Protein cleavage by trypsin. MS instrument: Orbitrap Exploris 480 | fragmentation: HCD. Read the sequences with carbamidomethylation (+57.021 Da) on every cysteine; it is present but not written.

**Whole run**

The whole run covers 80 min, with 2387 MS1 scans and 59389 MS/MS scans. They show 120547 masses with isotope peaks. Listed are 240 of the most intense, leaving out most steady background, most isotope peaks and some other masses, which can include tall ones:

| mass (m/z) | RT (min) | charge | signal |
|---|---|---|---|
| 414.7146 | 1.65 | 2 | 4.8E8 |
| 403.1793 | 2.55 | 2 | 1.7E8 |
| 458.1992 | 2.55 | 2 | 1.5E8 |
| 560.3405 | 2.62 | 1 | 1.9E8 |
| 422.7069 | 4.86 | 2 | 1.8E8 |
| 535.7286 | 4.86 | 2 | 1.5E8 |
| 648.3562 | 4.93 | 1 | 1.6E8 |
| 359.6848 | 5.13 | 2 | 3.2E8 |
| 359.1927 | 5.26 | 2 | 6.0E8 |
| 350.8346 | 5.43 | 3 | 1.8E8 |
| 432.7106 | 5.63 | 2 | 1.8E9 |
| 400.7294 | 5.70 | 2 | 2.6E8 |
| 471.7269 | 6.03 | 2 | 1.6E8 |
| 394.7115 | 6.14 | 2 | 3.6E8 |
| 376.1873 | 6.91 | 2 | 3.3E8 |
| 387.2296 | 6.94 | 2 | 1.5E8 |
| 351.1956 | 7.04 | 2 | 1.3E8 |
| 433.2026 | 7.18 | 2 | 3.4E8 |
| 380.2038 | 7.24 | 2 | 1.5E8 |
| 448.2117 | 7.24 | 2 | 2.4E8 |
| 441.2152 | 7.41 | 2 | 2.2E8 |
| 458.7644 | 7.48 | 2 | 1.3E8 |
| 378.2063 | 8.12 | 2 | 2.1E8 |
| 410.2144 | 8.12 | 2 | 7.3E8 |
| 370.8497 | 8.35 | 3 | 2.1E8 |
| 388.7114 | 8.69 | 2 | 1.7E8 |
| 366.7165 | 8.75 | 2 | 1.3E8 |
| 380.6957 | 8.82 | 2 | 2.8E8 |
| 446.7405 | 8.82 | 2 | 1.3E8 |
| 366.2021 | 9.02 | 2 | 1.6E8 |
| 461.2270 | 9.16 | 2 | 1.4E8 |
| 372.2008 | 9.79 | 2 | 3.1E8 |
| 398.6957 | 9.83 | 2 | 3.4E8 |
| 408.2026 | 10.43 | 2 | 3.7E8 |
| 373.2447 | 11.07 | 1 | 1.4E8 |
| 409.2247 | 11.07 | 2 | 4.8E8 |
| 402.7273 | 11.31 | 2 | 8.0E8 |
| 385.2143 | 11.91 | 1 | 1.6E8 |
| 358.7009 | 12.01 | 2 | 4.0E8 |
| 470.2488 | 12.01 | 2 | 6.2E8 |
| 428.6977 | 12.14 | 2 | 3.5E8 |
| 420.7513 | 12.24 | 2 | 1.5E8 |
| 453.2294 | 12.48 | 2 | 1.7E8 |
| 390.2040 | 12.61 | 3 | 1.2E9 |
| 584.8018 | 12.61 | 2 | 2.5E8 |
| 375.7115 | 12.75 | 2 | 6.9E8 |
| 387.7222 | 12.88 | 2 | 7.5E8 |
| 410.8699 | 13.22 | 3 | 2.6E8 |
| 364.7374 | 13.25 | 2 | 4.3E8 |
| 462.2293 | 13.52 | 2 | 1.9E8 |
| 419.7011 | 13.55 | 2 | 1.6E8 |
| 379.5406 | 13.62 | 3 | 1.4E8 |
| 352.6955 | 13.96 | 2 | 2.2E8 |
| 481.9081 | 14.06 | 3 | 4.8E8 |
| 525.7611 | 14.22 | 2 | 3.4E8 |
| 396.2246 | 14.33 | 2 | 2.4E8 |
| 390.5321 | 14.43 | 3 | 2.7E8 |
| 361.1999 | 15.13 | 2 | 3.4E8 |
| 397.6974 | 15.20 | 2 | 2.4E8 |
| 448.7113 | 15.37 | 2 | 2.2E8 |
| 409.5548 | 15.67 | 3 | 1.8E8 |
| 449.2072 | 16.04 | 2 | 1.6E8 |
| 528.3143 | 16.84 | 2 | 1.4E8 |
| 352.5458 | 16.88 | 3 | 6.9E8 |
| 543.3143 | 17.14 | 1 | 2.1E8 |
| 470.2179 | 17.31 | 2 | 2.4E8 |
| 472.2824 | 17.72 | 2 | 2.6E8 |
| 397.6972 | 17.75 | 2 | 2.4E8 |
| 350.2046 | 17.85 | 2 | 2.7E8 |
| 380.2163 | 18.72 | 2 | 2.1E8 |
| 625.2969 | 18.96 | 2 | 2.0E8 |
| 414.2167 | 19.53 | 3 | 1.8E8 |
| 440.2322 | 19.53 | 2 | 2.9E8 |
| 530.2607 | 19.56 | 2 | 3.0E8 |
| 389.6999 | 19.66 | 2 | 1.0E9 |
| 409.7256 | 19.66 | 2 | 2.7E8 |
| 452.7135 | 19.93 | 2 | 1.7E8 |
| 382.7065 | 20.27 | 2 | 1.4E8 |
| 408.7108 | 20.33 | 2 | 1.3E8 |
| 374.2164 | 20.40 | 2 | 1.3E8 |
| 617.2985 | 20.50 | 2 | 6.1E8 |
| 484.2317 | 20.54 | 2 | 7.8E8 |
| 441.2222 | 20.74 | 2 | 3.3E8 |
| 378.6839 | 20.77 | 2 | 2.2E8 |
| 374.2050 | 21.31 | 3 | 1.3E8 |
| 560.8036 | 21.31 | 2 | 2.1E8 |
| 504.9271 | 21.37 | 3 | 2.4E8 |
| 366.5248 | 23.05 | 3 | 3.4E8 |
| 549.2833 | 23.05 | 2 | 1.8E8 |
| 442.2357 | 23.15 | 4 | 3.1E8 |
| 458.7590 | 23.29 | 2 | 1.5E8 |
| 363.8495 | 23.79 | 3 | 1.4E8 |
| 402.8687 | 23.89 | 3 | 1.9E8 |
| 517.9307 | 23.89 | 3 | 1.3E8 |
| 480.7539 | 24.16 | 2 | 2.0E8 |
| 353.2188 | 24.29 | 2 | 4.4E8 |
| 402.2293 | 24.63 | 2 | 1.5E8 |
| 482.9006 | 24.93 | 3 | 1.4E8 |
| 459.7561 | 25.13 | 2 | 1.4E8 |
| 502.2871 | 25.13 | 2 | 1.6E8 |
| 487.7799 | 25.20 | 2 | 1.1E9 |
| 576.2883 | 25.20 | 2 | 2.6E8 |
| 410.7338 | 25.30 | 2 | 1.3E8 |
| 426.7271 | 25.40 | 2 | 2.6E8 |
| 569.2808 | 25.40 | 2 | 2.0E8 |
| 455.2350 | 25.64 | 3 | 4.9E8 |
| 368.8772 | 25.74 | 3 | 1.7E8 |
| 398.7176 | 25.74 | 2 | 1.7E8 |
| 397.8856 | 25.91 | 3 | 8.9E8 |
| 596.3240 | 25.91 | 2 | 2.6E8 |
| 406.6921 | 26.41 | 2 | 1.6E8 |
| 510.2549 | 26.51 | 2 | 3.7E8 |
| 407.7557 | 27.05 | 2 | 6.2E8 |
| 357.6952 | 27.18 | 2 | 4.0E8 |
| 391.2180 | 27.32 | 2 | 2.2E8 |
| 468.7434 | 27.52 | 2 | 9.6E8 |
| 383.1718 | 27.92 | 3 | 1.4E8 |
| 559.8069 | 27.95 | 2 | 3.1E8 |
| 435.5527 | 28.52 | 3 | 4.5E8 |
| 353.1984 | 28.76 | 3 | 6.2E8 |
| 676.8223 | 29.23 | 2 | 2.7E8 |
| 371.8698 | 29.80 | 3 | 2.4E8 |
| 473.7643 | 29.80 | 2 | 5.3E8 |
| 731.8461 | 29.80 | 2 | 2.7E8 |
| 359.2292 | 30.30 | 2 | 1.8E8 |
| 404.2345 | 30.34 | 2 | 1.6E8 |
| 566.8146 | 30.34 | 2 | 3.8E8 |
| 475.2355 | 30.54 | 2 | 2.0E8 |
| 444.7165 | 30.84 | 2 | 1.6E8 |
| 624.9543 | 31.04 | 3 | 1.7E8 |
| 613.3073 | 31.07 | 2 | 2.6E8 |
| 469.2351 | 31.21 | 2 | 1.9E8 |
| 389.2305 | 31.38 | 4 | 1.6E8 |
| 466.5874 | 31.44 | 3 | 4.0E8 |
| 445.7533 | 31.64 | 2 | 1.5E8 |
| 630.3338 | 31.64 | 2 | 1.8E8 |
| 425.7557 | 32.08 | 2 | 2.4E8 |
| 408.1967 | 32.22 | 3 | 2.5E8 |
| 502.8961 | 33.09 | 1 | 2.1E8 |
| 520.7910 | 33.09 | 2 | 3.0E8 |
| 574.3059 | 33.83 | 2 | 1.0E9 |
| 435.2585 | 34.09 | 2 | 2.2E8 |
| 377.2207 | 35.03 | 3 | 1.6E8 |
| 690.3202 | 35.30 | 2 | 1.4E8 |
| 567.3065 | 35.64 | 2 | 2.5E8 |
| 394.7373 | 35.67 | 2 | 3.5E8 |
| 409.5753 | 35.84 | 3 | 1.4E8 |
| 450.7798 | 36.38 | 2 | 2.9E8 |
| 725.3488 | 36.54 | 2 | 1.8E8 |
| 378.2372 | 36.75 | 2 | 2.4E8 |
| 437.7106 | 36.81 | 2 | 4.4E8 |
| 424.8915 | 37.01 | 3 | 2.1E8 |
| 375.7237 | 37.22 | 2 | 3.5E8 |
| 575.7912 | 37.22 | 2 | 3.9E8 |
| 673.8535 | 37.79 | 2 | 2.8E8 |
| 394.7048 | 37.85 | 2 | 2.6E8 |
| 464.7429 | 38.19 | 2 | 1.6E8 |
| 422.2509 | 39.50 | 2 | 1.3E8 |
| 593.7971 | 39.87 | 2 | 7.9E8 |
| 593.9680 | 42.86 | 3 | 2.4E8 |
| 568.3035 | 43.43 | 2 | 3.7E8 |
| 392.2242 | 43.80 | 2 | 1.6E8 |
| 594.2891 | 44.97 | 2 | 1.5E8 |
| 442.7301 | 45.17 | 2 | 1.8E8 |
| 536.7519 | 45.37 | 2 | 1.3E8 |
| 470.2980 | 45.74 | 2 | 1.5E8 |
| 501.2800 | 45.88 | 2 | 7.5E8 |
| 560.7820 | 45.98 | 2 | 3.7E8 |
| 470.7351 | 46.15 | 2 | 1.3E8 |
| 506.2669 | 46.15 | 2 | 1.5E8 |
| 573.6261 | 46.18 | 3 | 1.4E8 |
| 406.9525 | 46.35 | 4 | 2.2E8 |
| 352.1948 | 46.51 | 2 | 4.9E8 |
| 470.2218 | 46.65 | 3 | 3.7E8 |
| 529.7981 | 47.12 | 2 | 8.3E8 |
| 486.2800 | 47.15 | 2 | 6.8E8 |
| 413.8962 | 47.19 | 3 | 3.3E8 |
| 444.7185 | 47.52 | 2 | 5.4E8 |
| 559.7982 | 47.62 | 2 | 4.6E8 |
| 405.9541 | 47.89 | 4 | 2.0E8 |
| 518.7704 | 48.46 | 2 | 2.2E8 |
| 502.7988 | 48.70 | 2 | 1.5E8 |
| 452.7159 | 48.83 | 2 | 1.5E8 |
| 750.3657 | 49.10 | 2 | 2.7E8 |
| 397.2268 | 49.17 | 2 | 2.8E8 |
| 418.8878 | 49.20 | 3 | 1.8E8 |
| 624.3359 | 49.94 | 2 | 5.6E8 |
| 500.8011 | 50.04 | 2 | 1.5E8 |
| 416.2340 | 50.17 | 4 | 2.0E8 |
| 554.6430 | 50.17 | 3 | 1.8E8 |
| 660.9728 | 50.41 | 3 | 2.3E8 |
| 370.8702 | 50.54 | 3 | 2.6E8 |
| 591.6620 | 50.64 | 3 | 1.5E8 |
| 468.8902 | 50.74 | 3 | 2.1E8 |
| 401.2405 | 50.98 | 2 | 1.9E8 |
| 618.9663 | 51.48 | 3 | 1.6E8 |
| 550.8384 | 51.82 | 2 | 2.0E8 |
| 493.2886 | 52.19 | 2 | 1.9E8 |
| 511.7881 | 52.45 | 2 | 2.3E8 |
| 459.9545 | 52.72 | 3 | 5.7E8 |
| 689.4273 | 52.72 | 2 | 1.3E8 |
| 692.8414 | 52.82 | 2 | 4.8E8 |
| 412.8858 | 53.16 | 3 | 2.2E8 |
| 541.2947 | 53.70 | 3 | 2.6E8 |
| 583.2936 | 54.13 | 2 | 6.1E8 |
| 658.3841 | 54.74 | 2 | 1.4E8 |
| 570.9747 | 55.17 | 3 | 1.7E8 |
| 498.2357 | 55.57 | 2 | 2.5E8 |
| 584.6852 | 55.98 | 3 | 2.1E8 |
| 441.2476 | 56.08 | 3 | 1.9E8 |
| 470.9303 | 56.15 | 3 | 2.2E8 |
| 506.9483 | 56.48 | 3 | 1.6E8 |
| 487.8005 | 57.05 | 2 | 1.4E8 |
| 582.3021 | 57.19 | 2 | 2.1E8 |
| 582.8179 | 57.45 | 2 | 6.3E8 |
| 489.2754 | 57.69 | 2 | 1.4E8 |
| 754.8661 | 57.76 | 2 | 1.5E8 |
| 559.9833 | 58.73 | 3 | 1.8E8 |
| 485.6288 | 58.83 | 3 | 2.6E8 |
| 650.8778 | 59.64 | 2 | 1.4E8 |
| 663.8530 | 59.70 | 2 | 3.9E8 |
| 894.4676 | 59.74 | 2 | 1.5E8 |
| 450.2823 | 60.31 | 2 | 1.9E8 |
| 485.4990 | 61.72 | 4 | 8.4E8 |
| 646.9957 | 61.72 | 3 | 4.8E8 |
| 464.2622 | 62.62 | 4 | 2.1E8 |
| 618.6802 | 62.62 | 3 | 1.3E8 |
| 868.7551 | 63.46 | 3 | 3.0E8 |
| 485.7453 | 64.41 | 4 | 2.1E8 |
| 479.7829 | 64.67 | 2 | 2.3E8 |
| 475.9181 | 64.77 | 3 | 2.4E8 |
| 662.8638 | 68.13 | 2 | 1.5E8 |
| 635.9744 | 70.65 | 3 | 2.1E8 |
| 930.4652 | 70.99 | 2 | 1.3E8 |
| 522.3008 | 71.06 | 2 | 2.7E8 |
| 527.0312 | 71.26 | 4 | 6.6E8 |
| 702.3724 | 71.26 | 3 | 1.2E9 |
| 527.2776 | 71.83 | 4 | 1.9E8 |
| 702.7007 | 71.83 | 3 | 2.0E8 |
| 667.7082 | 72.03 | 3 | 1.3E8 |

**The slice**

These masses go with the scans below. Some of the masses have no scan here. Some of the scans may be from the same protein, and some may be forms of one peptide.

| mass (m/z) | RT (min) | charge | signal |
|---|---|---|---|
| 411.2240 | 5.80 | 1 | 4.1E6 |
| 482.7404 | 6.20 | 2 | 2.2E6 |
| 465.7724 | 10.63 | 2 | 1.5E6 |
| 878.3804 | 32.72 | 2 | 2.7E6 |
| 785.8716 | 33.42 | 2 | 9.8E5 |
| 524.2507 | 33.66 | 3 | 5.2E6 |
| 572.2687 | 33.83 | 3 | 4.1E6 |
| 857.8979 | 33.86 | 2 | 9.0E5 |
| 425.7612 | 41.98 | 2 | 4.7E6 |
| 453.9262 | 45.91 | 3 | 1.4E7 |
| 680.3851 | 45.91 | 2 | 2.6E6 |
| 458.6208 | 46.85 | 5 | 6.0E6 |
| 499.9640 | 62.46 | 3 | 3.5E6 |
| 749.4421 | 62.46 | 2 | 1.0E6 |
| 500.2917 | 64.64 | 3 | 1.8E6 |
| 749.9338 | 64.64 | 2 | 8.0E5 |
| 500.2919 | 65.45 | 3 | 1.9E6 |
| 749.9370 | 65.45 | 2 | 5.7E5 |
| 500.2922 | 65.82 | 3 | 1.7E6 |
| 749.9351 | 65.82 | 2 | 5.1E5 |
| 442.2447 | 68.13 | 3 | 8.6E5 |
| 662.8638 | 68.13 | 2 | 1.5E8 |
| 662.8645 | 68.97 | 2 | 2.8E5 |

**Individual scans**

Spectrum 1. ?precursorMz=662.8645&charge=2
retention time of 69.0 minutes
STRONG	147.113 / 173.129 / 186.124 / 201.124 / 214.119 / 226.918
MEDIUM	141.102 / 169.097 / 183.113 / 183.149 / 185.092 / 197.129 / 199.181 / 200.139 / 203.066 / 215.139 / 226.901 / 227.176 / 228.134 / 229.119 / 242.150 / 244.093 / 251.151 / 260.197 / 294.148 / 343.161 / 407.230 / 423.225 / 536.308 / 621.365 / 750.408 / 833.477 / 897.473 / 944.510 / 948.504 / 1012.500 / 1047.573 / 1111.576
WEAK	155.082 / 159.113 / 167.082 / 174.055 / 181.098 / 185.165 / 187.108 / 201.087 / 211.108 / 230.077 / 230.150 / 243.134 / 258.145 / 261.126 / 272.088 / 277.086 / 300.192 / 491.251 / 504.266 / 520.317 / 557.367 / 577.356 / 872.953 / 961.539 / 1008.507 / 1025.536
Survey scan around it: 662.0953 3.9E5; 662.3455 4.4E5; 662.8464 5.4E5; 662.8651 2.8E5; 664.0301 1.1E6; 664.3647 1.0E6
Explained peaks: {"y1 +K": 147.11, "y2 +M[Oxidation]": 294.15, "y3 +I": 407.23, "y4 +L": 520.32, "y5 +T": 621.37, "y6 +E": 750.41, "y7 +F": 897.47, "y8 +Q": 1025.54, "b2 +SL": 201.12, "b3 +V": 300.19, "y2-CH4SO": 230.15, "y5-CH4SO": 557.37, "y7-CH4SO": 833.48, "y8-CH4SO": 961.54, "y8-NH3": 1008.51, "y8-H2O 2+": 504.27, "b2-H2O": 183.11, "a2": 173.13, "FETL internal": 491.25}
Best match: SLVQFETLIM[Oxidation]K 99%

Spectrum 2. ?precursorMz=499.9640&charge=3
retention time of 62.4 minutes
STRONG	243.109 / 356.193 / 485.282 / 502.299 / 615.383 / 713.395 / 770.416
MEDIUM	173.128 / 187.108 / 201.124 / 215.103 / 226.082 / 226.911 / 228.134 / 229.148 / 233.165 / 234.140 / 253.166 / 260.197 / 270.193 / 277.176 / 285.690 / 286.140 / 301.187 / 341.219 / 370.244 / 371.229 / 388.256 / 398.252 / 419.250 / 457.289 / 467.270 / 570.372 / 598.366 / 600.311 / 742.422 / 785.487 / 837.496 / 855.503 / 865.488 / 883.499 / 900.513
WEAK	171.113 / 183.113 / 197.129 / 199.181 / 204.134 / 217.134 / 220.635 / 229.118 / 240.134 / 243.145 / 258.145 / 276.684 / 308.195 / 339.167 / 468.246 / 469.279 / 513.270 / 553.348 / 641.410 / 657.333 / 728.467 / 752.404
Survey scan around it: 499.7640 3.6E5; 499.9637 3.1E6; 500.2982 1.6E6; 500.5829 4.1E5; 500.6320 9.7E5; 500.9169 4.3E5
Explained peaks: {"y2 +LK": 260.20, "y3 +Q": 388.26, "y4 +N": 502.30, "y5 +L": 615.38, "y5 2+": 308.20, "y6 +L": 728.47, "y7 +G": 785.49, "y8 +D": 900.51, "b2 +LR": 270.19, "b3 +Q": 398.25, "b4 +S": 485.28, "b4 2+": 243.15, "b5 +L": 598.37, "b6 +D": 713.40, "b7 +G": 770.42, "b8 +L": 883.50, "y3-H2O": 370.24, "y3-NH3": 371.23, "b2-NH3": 253.17, "b4-H2O": 467.27, "b4-H2O 2+": 234.14, "b7-H2O": 752.40, "b8-H2O": 865.49, "a4": 457.29, "a5": 570.37, "a7": 742.42, "a8": 855.50, "GL internal": 171.11, "SL-CO internal": 173.13, "SL-H2O internal": 183.11, "SL internal": 201.12, "LN internal": 228.13, "LD internal": 229.12, "NQ internal": 243.11, "LDG internal": 286.14, "LLN internal": 341.22, "LNQ internal": 356.19, "LLNQ internal": 469.28}
Best match: LRQSLDGLLNQLK 99%

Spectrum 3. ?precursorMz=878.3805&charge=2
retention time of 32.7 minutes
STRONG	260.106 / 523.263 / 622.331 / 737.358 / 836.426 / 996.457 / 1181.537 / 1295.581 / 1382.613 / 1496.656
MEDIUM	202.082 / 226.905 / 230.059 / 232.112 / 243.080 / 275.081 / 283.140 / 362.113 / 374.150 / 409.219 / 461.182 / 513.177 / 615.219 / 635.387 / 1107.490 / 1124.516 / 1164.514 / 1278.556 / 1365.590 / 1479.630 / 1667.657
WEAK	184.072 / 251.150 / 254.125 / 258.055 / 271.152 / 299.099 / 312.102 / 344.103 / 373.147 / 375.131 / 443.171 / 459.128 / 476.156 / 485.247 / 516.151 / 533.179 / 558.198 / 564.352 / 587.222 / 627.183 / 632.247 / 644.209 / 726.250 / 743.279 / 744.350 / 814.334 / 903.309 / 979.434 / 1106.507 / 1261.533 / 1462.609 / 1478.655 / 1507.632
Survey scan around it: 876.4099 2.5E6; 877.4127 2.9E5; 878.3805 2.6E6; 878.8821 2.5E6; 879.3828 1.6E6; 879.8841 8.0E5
Explained peaks: {"y3 +RAY": 409.22, "y4 +N": 523.26, "y5 +V": 622.33, "y6 +D": 737.36, "y7 +V": 836.43, "y8 +C": 996.46, "y9 +Q": 1124.52, "y10 +G": 1181.54, "y11 +N": 1295.58, "y12 +S": 1382.61, "y13 +N": 1496.66, "b2 +VC": 260.11, "b3 +N": 374.15, "b4 +S": 461.18, "b6 +NG": 632.25, "y8-NH3": 979.43, "y9-H2O": 1106.51, "y9-NH3": 1107.49, "y10-NH3": 1164.51, "y11-NH3": 1278.56, "y12-NH3": 1365.59, "y13-H2O": 1478.66, "y13-NH3": 1479.63, "b4-H2O": 443.17, "b5-NH3": 558.20, "b6-NH3": 615.22, "b7-NH3": 743.28, "b8-NH3": 903.31, "a2": 232.11, "NS-H2O internal": 184.07, "NS internal": 202.08, "NR internal": 271.15, "CN internal": 275.08, "CNS-H2O internal": 344.10, "CNS internal": 362.11, "NSNG internal": 373.15, "CVD internal": 375.13, "CNSN internal": 476.16, "DVNR internal": 485.25}
Best match: VCNSNGQCVDVNRAY 99%

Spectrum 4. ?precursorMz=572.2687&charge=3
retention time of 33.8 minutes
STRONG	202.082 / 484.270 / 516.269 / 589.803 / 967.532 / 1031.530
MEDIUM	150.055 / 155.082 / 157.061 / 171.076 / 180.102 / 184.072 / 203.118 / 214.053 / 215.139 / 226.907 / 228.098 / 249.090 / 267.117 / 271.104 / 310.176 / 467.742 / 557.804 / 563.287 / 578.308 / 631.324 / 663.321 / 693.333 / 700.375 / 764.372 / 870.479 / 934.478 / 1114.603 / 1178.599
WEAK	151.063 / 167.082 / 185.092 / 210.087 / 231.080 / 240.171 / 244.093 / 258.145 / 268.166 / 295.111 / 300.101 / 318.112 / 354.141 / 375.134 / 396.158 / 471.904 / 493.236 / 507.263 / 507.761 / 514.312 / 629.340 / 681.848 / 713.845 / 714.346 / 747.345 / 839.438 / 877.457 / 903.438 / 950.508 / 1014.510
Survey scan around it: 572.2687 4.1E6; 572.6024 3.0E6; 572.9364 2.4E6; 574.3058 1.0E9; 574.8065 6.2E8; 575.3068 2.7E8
Explained peaks: {"y4": 578.31, "y5 +D": 693.33, "y6 +A": 764.37, "y7 +I": 877.46, "y8 +G": 934.48, "y8 2+": 467.74, "y9 +P": 1031.53, "y9 2+": 516.27, "y11 2+ +MY": 663.32, "y12 2+ +T": 713.85, "b3 +SGG": 202.08, "y2-NH3": 258.15, "y4-CH4SO": 514.31, "y5-CH4SO": 629.34, "y6-CH4SO": 700.38, "y6-NH3": 747.35, "y8-CH4SO": 870.48, "y9-CH4SO": 967.53, "y9-NH3": 1014.51, "y9-CH4SO 2+": 484.27, "y9-H2O 2+": 507.26, "y9-NH3 2+": 507.76, "y11-CH4SO 2+": 631.32, "y12-CH4SO 2+": 681.85, "b3-H2O": 184.07, "b4-H2O": 271.10, "PGI internal": 268.17, "TMY internal": 396.16, "y12 2+ 13C": 714.35}
Best match: SGGSTMYPGIADRM[Oxidation]QK 99%

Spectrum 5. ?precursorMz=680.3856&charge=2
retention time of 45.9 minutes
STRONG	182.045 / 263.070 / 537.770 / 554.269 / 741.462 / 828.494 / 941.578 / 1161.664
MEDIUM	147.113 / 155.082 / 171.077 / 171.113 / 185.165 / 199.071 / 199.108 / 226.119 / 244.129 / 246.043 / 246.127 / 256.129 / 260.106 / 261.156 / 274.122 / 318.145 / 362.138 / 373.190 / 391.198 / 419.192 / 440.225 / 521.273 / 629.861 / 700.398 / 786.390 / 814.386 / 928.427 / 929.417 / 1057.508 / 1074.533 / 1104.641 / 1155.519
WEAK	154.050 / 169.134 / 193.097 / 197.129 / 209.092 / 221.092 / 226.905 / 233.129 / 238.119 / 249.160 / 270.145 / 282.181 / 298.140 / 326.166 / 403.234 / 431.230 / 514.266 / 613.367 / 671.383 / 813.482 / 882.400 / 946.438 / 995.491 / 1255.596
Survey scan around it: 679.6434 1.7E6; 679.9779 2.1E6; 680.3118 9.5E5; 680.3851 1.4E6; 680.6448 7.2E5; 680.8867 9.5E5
Explained peaks: {"y1 +K": 147.11, "y6": 741.46, "y7 +S": 828.49, "y8 +L": 941.58, "y9 +Y": 1104.64, "y10 +G": 1161.66, "y11 2+ +P": 629.86, "b2 +TP": 199.11, "b3 +G": 256.13, "b4 +Y": 419.19, "b3-H2O": 238.12, "b5-H2O": 514.27, "a2": 171.11, "a4": 391.20, "p-H2O 2+": 671.38, "PGY internal": 318.15, "PGYL internal": 431.23}
Best match: TPGYLSPEVLRK 99%

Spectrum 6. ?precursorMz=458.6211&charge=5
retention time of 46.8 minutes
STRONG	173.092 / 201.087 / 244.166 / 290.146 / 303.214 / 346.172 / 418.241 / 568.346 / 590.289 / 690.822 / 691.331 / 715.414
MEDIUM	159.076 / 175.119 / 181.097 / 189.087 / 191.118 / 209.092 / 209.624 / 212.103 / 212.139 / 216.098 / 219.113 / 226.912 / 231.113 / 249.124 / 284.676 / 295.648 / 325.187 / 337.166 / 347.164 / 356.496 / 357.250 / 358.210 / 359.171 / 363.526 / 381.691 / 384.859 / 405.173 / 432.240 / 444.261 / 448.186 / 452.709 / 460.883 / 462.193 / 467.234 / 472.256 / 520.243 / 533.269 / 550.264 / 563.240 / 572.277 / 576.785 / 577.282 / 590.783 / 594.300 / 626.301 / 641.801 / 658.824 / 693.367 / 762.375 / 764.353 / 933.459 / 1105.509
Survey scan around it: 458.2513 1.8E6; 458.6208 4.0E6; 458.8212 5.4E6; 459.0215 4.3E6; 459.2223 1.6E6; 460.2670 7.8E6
Explained peaks: none
Best match: no reliable match

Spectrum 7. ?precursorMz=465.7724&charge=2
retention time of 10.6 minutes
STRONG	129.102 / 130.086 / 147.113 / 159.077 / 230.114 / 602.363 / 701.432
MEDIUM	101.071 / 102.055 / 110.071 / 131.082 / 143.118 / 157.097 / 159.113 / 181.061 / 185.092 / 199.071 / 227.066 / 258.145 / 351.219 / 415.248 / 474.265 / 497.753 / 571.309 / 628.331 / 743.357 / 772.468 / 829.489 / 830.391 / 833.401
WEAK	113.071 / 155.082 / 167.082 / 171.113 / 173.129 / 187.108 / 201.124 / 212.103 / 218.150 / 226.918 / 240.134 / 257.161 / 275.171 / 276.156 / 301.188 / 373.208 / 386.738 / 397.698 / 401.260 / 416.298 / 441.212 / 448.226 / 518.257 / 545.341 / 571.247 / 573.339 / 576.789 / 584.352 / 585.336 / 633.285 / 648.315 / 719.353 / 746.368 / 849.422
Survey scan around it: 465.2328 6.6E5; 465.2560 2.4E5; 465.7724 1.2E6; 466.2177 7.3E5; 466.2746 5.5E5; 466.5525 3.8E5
Explained peaks: {"y1 +K": 147.11, "y3 +RL": 416.30, "y4 +E": 545.34, "y5 +G": 602.36, "y6 +V": 701.43, "y6 2+": 351.22, "y7 +A": 772.47, "y7 2+": 386.74, "y8 +G": 829.49, "y8 2+": 415.25, "b2 +TG": 159.08, "b3 +A": 230.11, "y1-H2O": 129.10, "y1-NH3": 130.09, "y5-H2O": 584.35, "y5-NH3": 585.34, "b3-H2O": 212.10, "a2": 131.08, "AV-CO internal": 143.12, "VG internal": 157.10, "AV internal": 171.11, "imm(E)": 102.06}
Best match: TGAVGERLK 99%

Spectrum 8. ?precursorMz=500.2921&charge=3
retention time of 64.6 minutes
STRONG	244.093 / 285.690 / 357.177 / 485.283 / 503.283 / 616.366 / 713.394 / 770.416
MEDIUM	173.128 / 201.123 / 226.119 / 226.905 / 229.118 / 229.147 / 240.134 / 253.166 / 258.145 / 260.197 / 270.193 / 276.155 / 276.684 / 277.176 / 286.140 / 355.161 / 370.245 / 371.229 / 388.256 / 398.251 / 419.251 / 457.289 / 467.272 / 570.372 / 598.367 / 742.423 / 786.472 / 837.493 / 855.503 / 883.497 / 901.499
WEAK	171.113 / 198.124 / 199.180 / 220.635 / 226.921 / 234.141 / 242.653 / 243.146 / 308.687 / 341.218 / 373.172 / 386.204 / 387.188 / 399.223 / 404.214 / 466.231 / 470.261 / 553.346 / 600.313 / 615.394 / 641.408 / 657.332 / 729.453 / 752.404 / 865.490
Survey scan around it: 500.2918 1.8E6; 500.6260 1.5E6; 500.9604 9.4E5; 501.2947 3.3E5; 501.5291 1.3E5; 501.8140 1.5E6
Compared with scan 2, this peptide measures about 0.98 Da heavier. The peaks in common include scan 2's b4, b4 2+, b5, b6, b7, b8, y2 and y3. Moved by the same mass, divided by the ion's charge: scan 2's y4 to 503.28, y5 to 616.37, y5 2+ to 308.69, y6 to 729.45, y7 to 786.47.
Explained peaks: {"y2 +LK": 260.20, "y3 +Q": 388.26, "y4 +N[Deamidated]": 503.28, "y5 +L": 616.37, "y5 2+": 308.69, "y6 +L": 729.45, "y7 +G": 786.47, "y8 +D": 901.50, "b2 +LR": 270.19, "b3 +Q": 398.25, "b4 +S": 485.28, "b4 2+": 243.15, "b5 +L": 598.37, "b6 +D": 713.39, "b7 +G": 770.42, "b8 +L": 883.50, "y3-H2O": 370.25, "y3-NH3": 371.23, "b2-NH3": 253.17, "b4-H2O": 467.27, "b4-H2O 2+": 234.14, "b7-H2O": 752.40, "b8-H2O": 865.49, "a4": 457.29, "a5": 570.37, "a7": 742.42, "a8": 855.50, "GL internal": 171.11, "SL-CO internal": 173.13, "SL internal": 201.12, "LD internal": 229.12, "N[Deamidated]Q internal": 244.09, "LDG internal": 286.14, "LN[Deamidated]Q internal": 357.18, "SLDG internal": 373.17, "LDGL internal": 399.22, "LLN[Deamidated]Q internal": 470.26}
Best match: LRQSLDGLLN[Deamidated]QLK 98%

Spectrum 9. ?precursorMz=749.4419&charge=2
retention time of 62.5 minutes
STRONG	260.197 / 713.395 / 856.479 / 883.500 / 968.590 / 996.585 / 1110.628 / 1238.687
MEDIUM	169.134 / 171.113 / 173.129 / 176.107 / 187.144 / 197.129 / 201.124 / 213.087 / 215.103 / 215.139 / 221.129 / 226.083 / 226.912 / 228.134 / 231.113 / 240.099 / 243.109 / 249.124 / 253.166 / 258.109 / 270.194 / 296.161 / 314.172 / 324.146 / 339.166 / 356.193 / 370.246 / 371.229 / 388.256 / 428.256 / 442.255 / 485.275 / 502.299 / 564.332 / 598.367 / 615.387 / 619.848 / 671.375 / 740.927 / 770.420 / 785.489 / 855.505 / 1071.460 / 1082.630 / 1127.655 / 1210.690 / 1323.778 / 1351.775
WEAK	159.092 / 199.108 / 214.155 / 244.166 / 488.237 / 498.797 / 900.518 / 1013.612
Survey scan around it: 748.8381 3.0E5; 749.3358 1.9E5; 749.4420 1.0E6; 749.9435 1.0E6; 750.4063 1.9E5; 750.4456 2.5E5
Same neutral mass as scan 2, in a different charge state and at about the same time. Recurring here: scan 2's b7, b8, y2, y3, y4, y5, y7 and y8.
Explained peaks: {"y2 +LK": 260.20, "y3 +Q": 388.26, "y4 +N": 502.30, "y5 +L": 615.39, "y7 +GL": 785.49, "y8 +D": 900.52, "b2 +LR": 270.19, "b5 +QSL": 598.37, "b6 +D": 713.40, "b7 +G": 770.42, "b8 +L": 883.50, "b8 2+": 442.26, "b9 +L": 996.59, "b9 2+": 498.80, "b10 +N": 1110.63, "b11 +Q": 1238.69, "b11 2+": 619.85, "b12 +L": 1351.78, "y3-H2O": 370.25, "y3-NH3": 371.23, "y10-H2O": 1082.63, "y11-H2O": 1210.69, "b2-NH3": 253.17, "a8": 855.51, "a9": 968.59, "a12": 1323.78, "p-NH3 2+": 740.93, "GL internal": 171.11, "SL-CO internal": 173.13, "SL internal": 201.12, "LN internal": 228.13, "NQ internal": 243.11, "LNQ internal": 356.19}
Best match: LRQSLDGLLNQLK 99%

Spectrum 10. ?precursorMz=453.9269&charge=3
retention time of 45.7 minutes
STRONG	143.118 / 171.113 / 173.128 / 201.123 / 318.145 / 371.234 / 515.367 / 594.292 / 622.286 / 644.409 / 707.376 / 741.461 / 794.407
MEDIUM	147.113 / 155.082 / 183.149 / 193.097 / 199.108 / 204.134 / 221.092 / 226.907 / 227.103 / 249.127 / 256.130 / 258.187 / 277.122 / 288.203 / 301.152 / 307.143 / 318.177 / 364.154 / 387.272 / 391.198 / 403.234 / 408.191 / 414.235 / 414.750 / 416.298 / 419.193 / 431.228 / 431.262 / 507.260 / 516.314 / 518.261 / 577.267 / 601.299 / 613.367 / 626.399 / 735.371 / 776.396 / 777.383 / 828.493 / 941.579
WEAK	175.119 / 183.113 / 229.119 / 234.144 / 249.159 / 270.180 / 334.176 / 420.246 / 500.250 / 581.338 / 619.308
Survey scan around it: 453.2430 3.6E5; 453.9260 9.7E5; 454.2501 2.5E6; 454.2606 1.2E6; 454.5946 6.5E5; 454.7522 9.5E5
Same neutral mass as scan 5, in a different charge state and at about the same time. The peaks in common include that scan's b2, b3, b4, y1, y6, y7 and y8.
Explained peaks: {"y1 +K": 147.11, "y3 +LR": 416.30, "y4 +V": 515.37, "y4 2+": 258.19, "y5 +E": 644.41, "y6 +P": 741.46, "y6 2+": 371.23, "y7 +S": 828.49, "y7 2+": 414.75, "y8 +L": 941.58, "y10 2+ +GY": 581.34, "y11 3+ +P": 420.25, "b2 +TP": 199.11, "b3 +G": 256.13, "b4 +Y": 419.19, "b6 +LS": 619.31, "y5-H2O": 626.40, "b6-H2O": 601.30, "a2": 171.11, "a4": 391.20, "PGY internal": 318.15, "GYL internal": 334.18, "PGYL internal": 431.23, "PGYLS internal": 518.26}
Best match: TPGYLSPEVLRK 99%

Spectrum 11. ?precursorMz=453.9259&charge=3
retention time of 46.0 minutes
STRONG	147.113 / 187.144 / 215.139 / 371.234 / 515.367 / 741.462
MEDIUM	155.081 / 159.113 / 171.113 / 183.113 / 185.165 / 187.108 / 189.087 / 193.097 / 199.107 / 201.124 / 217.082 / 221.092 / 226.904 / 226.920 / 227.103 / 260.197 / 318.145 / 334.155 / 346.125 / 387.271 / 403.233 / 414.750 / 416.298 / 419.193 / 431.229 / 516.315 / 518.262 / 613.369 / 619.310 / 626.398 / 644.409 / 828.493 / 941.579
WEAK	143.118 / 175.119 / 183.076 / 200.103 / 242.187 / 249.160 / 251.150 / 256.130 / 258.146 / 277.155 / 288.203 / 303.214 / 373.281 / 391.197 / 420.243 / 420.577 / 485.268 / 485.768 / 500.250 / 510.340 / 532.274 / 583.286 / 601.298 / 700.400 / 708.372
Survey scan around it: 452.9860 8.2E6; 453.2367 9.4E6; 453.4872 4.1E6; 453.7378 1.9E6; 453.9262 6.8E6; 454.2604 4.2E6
Same neutral mass as scan 5, at another charge and at about the same time. The peaks in common include scan 5's b2, b3, b4, y1, y6, y7 and y8.
Explained peaks: {"y1 +K": 147.11, "y2 +R": 303.21, "y3 +L": 416.30, "y4 +V": 515.37, "y5 +E": 644.41, "y6 +P": 741.46, "y6 2+": 371.23, "y7 +S": 828.49, "y7 2+": 414.75, "y8 +L": 941.58, "y11 3+ +PGY": 420.24, "b2 +TP": 199.11, "b3 +G": 256.13, "b4 +Y": 419.19, "b5 +L": 532.27, "b6 +S": 619.31, "y5-H2O": 626.40, "b6-H2O": 601.30, "a2": 171.11, "a4": 391.20, "PGY internal": 318.15, "PGYL internal": 431.23, "PGYLS internal": 518.26, "y11 3+ 13C": 420.58}
Best match: TPGYLSPEVLRK 99%

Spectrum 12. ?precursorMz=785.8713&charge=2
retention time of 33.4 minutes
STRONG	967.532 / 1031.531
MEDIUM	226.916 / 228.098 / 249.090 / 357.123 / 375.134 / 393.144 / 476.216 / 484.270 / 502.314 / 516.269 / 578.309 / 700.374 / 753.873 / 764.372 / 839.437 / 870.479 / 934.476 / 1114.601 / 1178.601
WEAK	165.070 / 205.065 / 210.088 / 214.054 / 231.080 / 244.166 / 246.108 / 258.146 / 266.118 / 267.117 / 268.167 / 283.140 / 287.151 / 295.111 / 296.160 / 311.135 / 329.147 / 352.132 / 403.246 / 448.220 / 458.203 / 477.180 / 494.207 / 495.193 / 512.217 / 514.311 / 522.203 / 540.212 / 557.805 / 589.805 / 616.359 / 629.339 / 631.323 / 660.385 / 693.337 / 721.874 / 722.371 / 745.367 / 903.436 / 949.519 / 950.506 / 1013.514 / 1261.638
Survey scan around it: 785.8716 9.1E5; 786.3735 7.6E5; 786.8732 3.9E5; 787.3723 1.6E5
Against scan 4, the neutral mass is about 144.06 Da lighter. The peaks in common include that scan's y4, y5, y6, y8, y9 and y9 2+.
Explained peaks: {"y4": 578.31, "y5 +D": 693.34, "y6 +A": 764.37, "y8 +GI": 934.48, "y9 +P": 1031.53, "y9 2+": 516.27, "b3 +GST": 246.11, "b5 +MY": 540.21, "y2-NH3": 258.15, "y4-CH4SO": 514.31, "y5-CH4SO": 629.34, "y6-CH4SO": 700.37, "y8-CH4SO": 870.48, "y9-CH4SO": 967.53, "y9-H2O": 1013.51, "y9-CH4SO 2+": 484.27, "y11-CH4SO": 1261.64, "b3-H2O": 228.10, "b5-H2O": 522.20, "a5": 512.22, "p-CH4SO 2+": 753.87, "PGI internal": 268.17}
Best match: GSTMYPGIADRM[Oxidation]QK 90%

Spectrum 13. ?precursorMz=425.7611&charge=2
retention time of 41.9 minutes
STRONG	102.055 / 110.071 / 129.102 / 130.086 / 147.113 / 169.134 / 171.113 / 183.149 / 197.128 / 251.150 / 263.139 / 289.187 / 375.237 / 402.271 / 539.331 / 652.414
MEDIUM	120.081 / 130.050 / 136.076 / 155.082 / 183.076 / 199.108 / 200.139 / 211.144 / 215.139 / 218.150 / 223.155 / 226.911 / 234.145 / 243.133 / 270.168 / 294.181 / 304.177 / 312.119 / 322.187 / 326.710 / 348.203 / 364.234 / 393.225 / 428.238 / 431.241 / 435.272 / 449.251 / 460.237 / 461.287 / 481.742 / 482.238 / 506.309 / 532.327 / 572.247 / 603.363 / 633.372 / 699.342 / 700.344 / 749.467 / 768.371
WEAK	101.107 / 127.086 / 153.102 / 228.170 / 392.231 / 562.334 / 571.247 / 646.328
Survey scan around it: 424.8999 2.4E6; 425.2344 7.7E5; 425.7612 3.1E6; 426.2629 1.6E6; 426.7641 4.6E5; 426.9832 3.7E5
Explained peaks: {"y1 +K": 147.11, "y2 +A": 218.15, "y3 +A": 289.19, "y4 +I": 402.27, "y5 +H": 539.33, "y5 2+": 270.17, "y6 +L": 652.41, "y6 2+": 326.71, "y7 +P": 749.47, "y7 2+": 375.24, "b2 +TP": 199.11, "b4 +LH": 449.25, "b5 +I": 562.33, "b6 +A": 633.37, "y1-H2O": 129.10, "y1-NH3": 130.09, "y2-H2O": 200.14, "b3-H2O": 294.18, "b4-H2O": 431.24, "a2": 171.11, "PL-CO internal": 183.15, "PL internal": 211.14, "LH-CO internal": 223.16, "LH internal": 251.15, "HIA internal": 322.19, "PLH internal": 348.20, "LHI internal": 364.23, "HIAA internal": 393.23, "LHIA internal": 435.27, "PLHI internal": 461.29, "PLHIA internal": 532.33, "PLHIAA internal": 603.36, "imm(K)": 101.11, "imm(H)": 110.07}
Best match: TPLHIAAK 99%

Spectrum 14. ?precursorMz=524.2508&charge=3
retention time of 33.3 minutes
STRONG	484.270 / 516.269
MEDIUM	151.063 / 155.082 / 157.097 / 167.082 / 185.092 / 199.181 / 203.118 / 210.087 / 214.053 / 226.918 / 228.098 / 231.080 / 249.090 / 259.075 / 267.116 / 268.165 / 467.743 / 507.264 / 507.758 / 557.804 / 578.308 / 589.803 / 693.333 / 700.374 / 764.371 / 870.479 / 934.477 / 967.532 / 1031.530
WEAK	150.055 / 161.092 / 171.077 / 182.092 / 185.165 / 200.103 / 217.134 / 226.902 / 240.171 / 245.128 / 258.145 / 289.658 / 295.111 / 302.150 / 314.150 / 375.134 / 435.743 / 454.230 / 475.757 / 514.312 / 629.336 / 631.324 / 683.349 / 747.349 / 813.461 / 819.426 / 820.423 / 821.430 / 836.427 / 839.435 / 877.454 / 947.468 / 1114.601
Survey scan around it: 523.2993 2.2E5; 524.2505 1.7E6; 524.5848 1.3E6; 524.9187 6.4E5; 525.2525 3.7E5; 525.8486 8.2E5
The same neutral mass as scan 12, at another charge and at about the same time. Recurring here: scan 12's y4, y5, y6, y8, y9 and y9 2+.
Explained peaks: {"y4": 578.31, "y4 2+": 289.66, "y5 +D": 693.33, "y6 +A": 764.37, "y7 +I": 877.45, "y8 +G": 934.48, "y8 2+": 467.74, "y9 +P": 1031.53, "y9 2+": 516.27, "y2-NH3": 258.15, "y4-CH4SO": 514.31, "y5-CH4SO": 629.34, "y6-CH4SO": 700.37, "y6-NH3": 747.35, "y7-CH4SO": 813.46, "y8-CH4SO": 870.48, "y8-CH4SO 2+": 435.74, "y9-CH4SO": 967.53, "y9-CH4SO 2+": 484.27, "y9-H2O 2+": 507.26, "y9-NH3 2+": 507.76, "b3-H2O": 228.10, "PGI internal": 268.17, "PGIAD internal": 454.23}
Best match: GSTMYPGIADRM[Oxidation]QK 90%

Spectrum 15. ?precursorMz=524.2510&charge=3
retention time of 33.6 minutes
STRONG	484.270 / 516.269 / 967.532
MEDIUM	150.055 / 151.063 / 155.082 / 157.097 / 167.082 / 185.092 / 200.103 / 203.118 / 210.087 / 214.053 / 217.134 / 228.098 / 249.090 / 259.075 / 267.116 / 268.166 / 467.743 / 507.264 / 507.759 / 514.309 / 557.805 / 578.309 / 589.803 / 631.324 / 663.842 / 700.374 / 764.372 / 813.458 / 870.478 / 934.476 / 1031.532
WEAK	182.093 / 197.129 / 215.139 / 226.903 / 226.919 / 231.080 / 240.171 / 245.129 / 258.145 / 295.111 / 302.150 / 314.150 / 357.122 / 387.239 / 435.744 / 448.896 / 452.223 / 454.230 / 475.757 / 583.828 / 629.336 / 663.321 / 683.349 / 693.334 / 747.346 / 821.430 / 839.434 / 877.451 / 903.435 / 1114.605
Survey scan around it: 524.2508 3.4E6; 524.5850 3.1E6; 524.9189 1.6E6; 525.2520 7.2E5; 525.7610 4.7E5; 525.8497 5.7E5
The same precursor as scan 14 and at about the same time. The peaks in common include that scan's y4, y5, y6, y7, y8, y8 2+, y9 and y9 2+.
Explained peaks: {"y4": 578.31, "y5 +D": 693.33, "y6 +A": 764.37, "y7 +I": 877.45, "y8 +G": 934.48, "y8 2+": 467.74, "y9 +P": 1031.53, "y9 2+": 516.27, "y11 2+ +MY": 663.32, "y2-NH3": 258.15, "y4-CH4SO": 514.31, "y5-CH4SO": 629.34, "y6-CH4SO": 700.37, "y6-NH3": 747.35, "y7-CH4SO": 813.46, "y8-CH4SO": 870.48, "y8-CH4SO 2+": 435.74, "y9-CH4SO": 967.53, "y9-CH4SO 2+": 484.27, "y9-H2O 2+": 507.26, "y9-NH3 2+": 507.76, "y11-CH4SO 2+": 631.32, "b3-H2O": 228.10, "PGI internal": 268.17, "PGIAD internal": 454.23}
Best match: GSTMYPGIADRM[Oxidation]QK 99%

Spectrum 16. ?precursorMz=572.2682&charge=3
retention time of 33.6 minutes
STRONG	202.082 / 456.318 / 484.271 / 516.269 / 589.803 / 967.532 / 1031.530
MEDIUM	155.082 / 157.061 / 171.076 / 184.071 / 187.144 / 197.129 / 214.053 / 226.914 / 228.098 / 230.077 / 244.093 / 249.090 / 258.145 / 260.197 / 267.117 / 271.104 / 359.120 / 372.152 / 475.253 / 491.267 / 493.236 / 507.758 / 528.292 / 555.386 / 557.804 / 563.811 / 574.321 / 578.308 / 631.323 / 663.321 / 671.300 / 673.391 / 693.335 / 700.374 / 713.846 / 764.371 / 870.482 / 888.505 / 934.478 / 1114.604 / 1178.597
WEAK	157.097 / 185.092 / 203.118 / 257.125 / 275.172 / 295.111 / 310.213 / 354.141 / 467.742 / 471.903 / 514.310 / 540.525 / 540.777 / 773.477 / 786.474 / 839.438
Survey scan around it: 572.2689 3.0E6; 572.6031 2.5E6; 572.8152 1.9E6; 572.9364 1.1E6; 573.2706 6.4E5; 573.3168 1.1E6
The same precursor as scan 4 and at about the same time. Recurring here: that scan's y5, y6, y8, y8 2+, y9, y9 2+, y11 2+ and y12 2+.
Explained peaks: {"y2 +QK": 275.17, "y4 +RM[Oxidation]": 578.31, "y5 +D": 693.34, "y6 +A": 764.37, "y8 +GI": 934.48, "y8 2+": 467.74, "y9 +P": 1031.53, "y9 2+": 516.27, "y11 2+ +MY": 663.32, "y12 2+ +T": 713.85, "b3 +SGG": 202.08, "y2-NH3": 258.15, "y4-CH4SO": 514.31, "y6-CH4SO": 700.37, "y8-CH4SO": 870.48, "y9-CH4SO": 967.53, "y9-CH4SO 2+": 484.27, "y9-NH3 2+": 507.76, "y11-CH4SO 2+": 631.32, "b3-H2O": 184.07, "b4-H2O": 271.10, "b5-H2O": 372.15}
Best match: SGGSTMYPGIADRM[Oxidation]QK 99%

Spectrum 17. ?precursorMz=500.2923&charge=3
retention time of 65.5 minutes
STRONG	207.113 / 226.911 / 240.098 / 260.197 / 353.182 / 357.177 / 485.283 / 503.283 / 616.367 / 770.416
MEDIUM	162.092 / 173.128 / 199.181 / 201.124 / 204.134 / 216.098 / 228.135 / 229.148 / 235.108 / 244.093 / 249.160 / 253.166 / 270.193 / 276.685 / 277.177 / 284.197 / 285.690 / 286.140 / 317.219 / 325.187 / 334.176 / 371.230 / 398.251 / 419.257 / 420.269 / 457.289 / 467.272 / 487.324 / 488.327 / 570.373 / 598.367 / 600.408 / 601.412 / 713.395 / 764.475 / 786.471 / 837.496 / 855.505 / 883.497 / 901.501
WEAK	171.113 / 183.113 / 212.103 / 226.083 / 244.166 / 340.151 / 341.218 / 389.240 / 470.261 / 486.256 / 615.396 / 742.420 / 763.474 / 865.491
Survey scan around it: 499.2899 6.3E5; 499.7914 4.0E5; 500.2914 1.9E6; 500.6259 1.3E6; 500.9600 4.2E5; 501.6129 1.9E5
The same precursor as scan 8. A modification may sit on another residue here, which would move the fragments between the two sites. Shared peaks include that scan's b6, b7, b8, y2, y4, y5, y7 and y8.
Explained peaks: {"y2 +LK": 260.20, "y3 +Q[Deamidated]": 389.24, "y4 +N": 503.28, "y5 +L": 616.37, "y7 +GL": 786.47, "y8 +D": 901.50, "b2 +LR": 270.19, "b3 +Q": 398.25, "b4 +S": 485.28, "b5 +L": 598.37, "b6 +D": 713.40, "b7 +G": 770.42, "b8 +L": 883.50, "y3-H2O": 371.23, "y4-NH3": 486.26, "b2-NH3": 253.17, "b4-H2O": 467.27, "b8-H2O": 865.49, "a4": 457.29, "a5": 570.37, "a7": 742.42, "a8": 855.51, "GLL internal": 284.20, "LDG internal": 286.14, "LLN internal": 341.22, "LNQ[Deamidated] internal": 357.18, "LLNQ[Deamidated] internal": 470.26}
Best match: LRQSLDGLLNQ[Deamidated]LK 95%; or LRQSLDGLLN[Deamidated]QLK 5%

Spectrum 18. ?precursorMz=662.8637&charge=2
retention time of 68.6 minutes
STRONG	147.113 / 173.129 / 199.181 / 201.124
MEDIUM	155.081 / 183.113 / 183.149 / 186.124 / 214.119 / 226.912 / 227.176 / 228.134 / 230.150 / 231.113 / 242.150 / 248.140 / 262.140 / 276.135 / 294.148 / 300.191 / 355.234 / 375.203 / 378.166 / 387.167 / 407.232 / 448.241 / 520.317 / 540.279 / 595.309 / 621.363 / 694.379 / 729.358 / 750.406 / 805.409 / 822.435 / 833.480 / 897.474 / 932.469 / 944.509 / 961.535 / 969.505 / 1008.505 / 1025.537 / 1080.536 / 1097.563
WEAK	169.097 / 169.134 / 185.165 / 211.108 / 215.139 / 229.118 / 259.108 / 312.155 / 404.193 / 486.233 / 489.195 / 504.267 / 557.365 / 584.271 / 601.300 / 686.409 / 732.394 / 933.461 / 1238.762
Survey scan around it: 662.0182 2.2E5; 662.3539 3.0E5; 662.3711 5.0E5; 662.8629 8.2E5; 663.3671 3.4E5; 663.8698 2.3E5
Same precursor as scan 1 and at about the same time. Shared peaks include that scan's y1, y2, y3, y4, y5, y6, y7 and y8.
Explained peaks: {"y1 +K": 147.11, "y2 +M[Oxidation]": 294.15, "y3 +I": 407.23, "y4 +L": 520.32, "y5 +T": 621.36, "y6 +E": 750.41, "y7 +F": 897.47, "y8 +Q": 1025.54, "b2 +SL": 201.12, "b3 +V": 300.19, "b7": 805.41, "y2-CH4SO": 230.15, "y5-CH4SO": 557.37, "y6-CH4SO": 686.41, "y6-H2O": 732.39, "y7-CH4SO": 833.48, "y8-CH4SO": 961.54, "y8-NH3": 1008.51, "y8-H2O 2+": 504.27, "b2-H2O": 183.11, "a2": 173.13, "VQF internal": 375.20, "FET internal": 378.17}
Best match: SLVQFETLIM[Oxidation]K 99%

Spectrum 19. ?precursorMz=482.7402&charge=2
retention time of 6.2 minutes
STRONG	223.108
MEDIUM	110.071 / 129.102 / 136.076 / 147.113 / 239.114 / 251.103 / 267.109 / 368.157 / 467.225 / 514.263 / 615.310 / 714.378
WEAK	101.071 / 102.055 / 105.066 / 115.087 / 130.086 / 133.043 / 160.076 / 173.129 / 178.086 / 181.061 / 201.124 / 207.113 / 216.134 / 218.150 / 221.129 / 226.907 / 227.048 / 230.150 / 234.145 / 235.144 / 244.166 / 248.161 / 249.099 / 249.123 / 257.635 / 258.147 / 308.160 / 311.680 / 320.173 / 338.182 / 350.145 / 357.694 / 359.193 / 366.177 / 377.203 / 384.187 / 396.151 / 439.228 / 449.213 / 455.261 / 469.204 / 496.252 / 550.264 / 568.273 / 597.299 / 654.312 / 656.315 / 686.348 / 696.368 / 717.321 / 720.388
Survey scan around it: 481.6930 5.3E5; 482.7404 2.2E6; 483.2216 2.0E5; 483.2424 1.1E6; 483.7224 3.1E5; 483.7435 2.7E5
Explained peaks: {"y1 +K": 147.11, "y2 +T": 248.16, "y3 +E": 377.20, "y4 +H": 514.26, "y4 2+": 257.64, "y5 +T": 615.31, "y5 2+": 308.16, "y6 +V": 714.38, "y6 2+": 357.69, "y7 2+ +Y": 439.23, "b2 +SY": 251.10, "b6": 717.32, "y1-H2O": 129.10, "y1-NH3": 130.09, "y2-H2O": 230.15, "y3-H2O": 359.19, "y4-H2O": 496.25, "y4-NH3 2+": 249.12, "y5-H2O": 597.30, "y6-H2O": 696.37, "a2": 223.11, "VT-CO internal": 173.13, "VT internal": 201.12, "TH internal": 239.11, "HE-H2O internal": 249.10, "HE internal": 267.11, "VTH-H2O internal": 320.17, "VTH internal": 338.18, "THE-H2O internal": 350.15, "THE internal": 368.16, "VTHE internal": 467.23, "THET internal": 469.20, "imm(E)": 102.06, "imm(H)": 110.07, "imm(Y)": 136.08}
Best match: SYVTHETK 99%

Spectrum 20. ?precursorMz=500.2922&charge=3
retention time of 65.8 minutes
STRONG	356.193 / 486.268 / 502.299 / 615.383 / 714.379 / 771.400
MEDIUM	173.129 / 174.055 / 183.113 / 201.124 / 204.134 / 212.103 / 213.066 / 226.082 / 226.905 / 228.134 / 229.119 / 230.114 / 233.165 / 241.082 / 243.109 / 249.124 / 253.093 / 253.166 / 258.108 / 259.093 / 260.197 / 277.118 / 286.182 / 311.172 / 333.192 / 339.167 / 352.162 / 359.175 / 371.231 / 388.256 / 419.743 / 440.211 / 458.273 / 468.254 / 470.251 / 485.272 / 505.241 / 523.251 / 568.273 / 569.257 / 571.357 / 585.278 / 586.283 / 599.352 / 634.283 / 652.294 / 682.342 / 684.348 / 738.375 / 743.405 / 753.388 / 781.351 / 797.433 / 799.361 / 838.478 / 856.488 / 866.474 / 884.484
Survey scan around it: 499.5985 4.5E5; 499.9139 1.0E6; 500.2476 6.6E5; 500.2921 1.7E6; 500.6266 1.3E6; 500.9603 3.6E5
Relative to scan 2, this peptide measures about 0.98 Da heavier. Shared peaks include scan 2's y2, y3, y4 and y5. Shifted by that mass: scan 2's b4 to 486.27, b5 to 599.35, b6 to 714.38, b7 to 771.40, b8 to 884.48.
Explained peaks: {"y2 +LK": 260.20, "y3 +Q": 388.26, "y4 +N": 502.30, "y5 +L": 615.38, "b4": 486.27, "b5 +L": 599.35, "b6 +D": 714.38, "b7 +G": 771.40, "b8 +L": 884.48, "y3-NH3": 371.23, "y4-NH3": 485.27, "b2-NH3": 253.17, "b4-H2O": 468.25, "b7-H2O": 753.39, "b8-H2O": 866.47, "a4": 458.27, "a5": 571.36, "a7": 743.41, "a8": 856.49, "LNQ internal": 356.19}
Best match: LRQ[Deamidated]SLDGLLNQLK 98%

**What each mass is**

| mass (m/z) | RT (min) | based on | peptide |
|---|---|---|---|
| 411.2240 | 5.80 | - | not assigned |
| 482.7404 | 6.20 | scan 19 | SYVTHETK |
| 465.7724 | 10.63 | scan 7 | TGAVGERLK |
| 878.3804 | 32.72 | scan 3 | VCNSNGQCVDVNRAY |
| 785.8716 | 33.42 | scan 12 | GSTMYPGIADRM[Oxidation]QK |
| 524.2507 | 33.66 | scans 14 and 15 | GSTMYPGIADRM[Oxidation]QK |
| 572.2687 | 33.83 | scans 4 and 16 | SGGSTMYPGIADRM[Oxidation]QK |
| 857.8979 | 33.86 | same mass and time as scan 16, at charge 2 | SGGSTMYPGIADRM[Oxidation]QK |
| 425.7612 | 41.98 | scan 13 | TPLHIAAK |
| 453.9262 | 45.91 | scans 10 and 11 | TPGYLSPEVLRK |
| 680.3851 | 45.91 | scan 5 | TPGYLSPEVLRK |
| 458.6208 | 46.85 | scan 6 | not assigned |
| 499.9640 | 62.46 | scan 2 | LRQSLDGLLNQLK |
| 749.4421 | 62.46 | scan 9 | LRQSLDGLLNQLK |
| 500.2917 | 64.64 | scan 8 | LRQSLDGLLN[Deamidated]QLK |
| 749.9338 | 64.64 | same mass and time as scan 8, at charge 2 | LRQSLDGLLN[Deamidated]QLK |
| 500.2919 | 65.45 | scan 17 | LRQSLDGLLNQ[Deamidated]LK (site uncertain) |
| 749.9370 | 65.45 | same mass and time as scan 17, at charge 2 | LRQSLDGLLNQ[Deamidated]LK (site uncertain) |
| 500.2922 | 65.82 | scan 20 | LRQ[Deamidated]SLDGLLNQLK |
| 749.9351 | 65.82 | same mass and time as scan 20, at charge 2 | LRQ[Deamidated]SLDGLLNQLK |
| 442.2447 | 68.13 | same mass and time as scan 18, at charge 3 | SLVQFETLIM[Oxidation]K |
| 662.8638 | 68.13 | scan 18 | SLVQFETLIM[Oxidation]K |
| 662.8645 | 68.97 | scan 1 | SLVQFETLIM[Oxidation]K |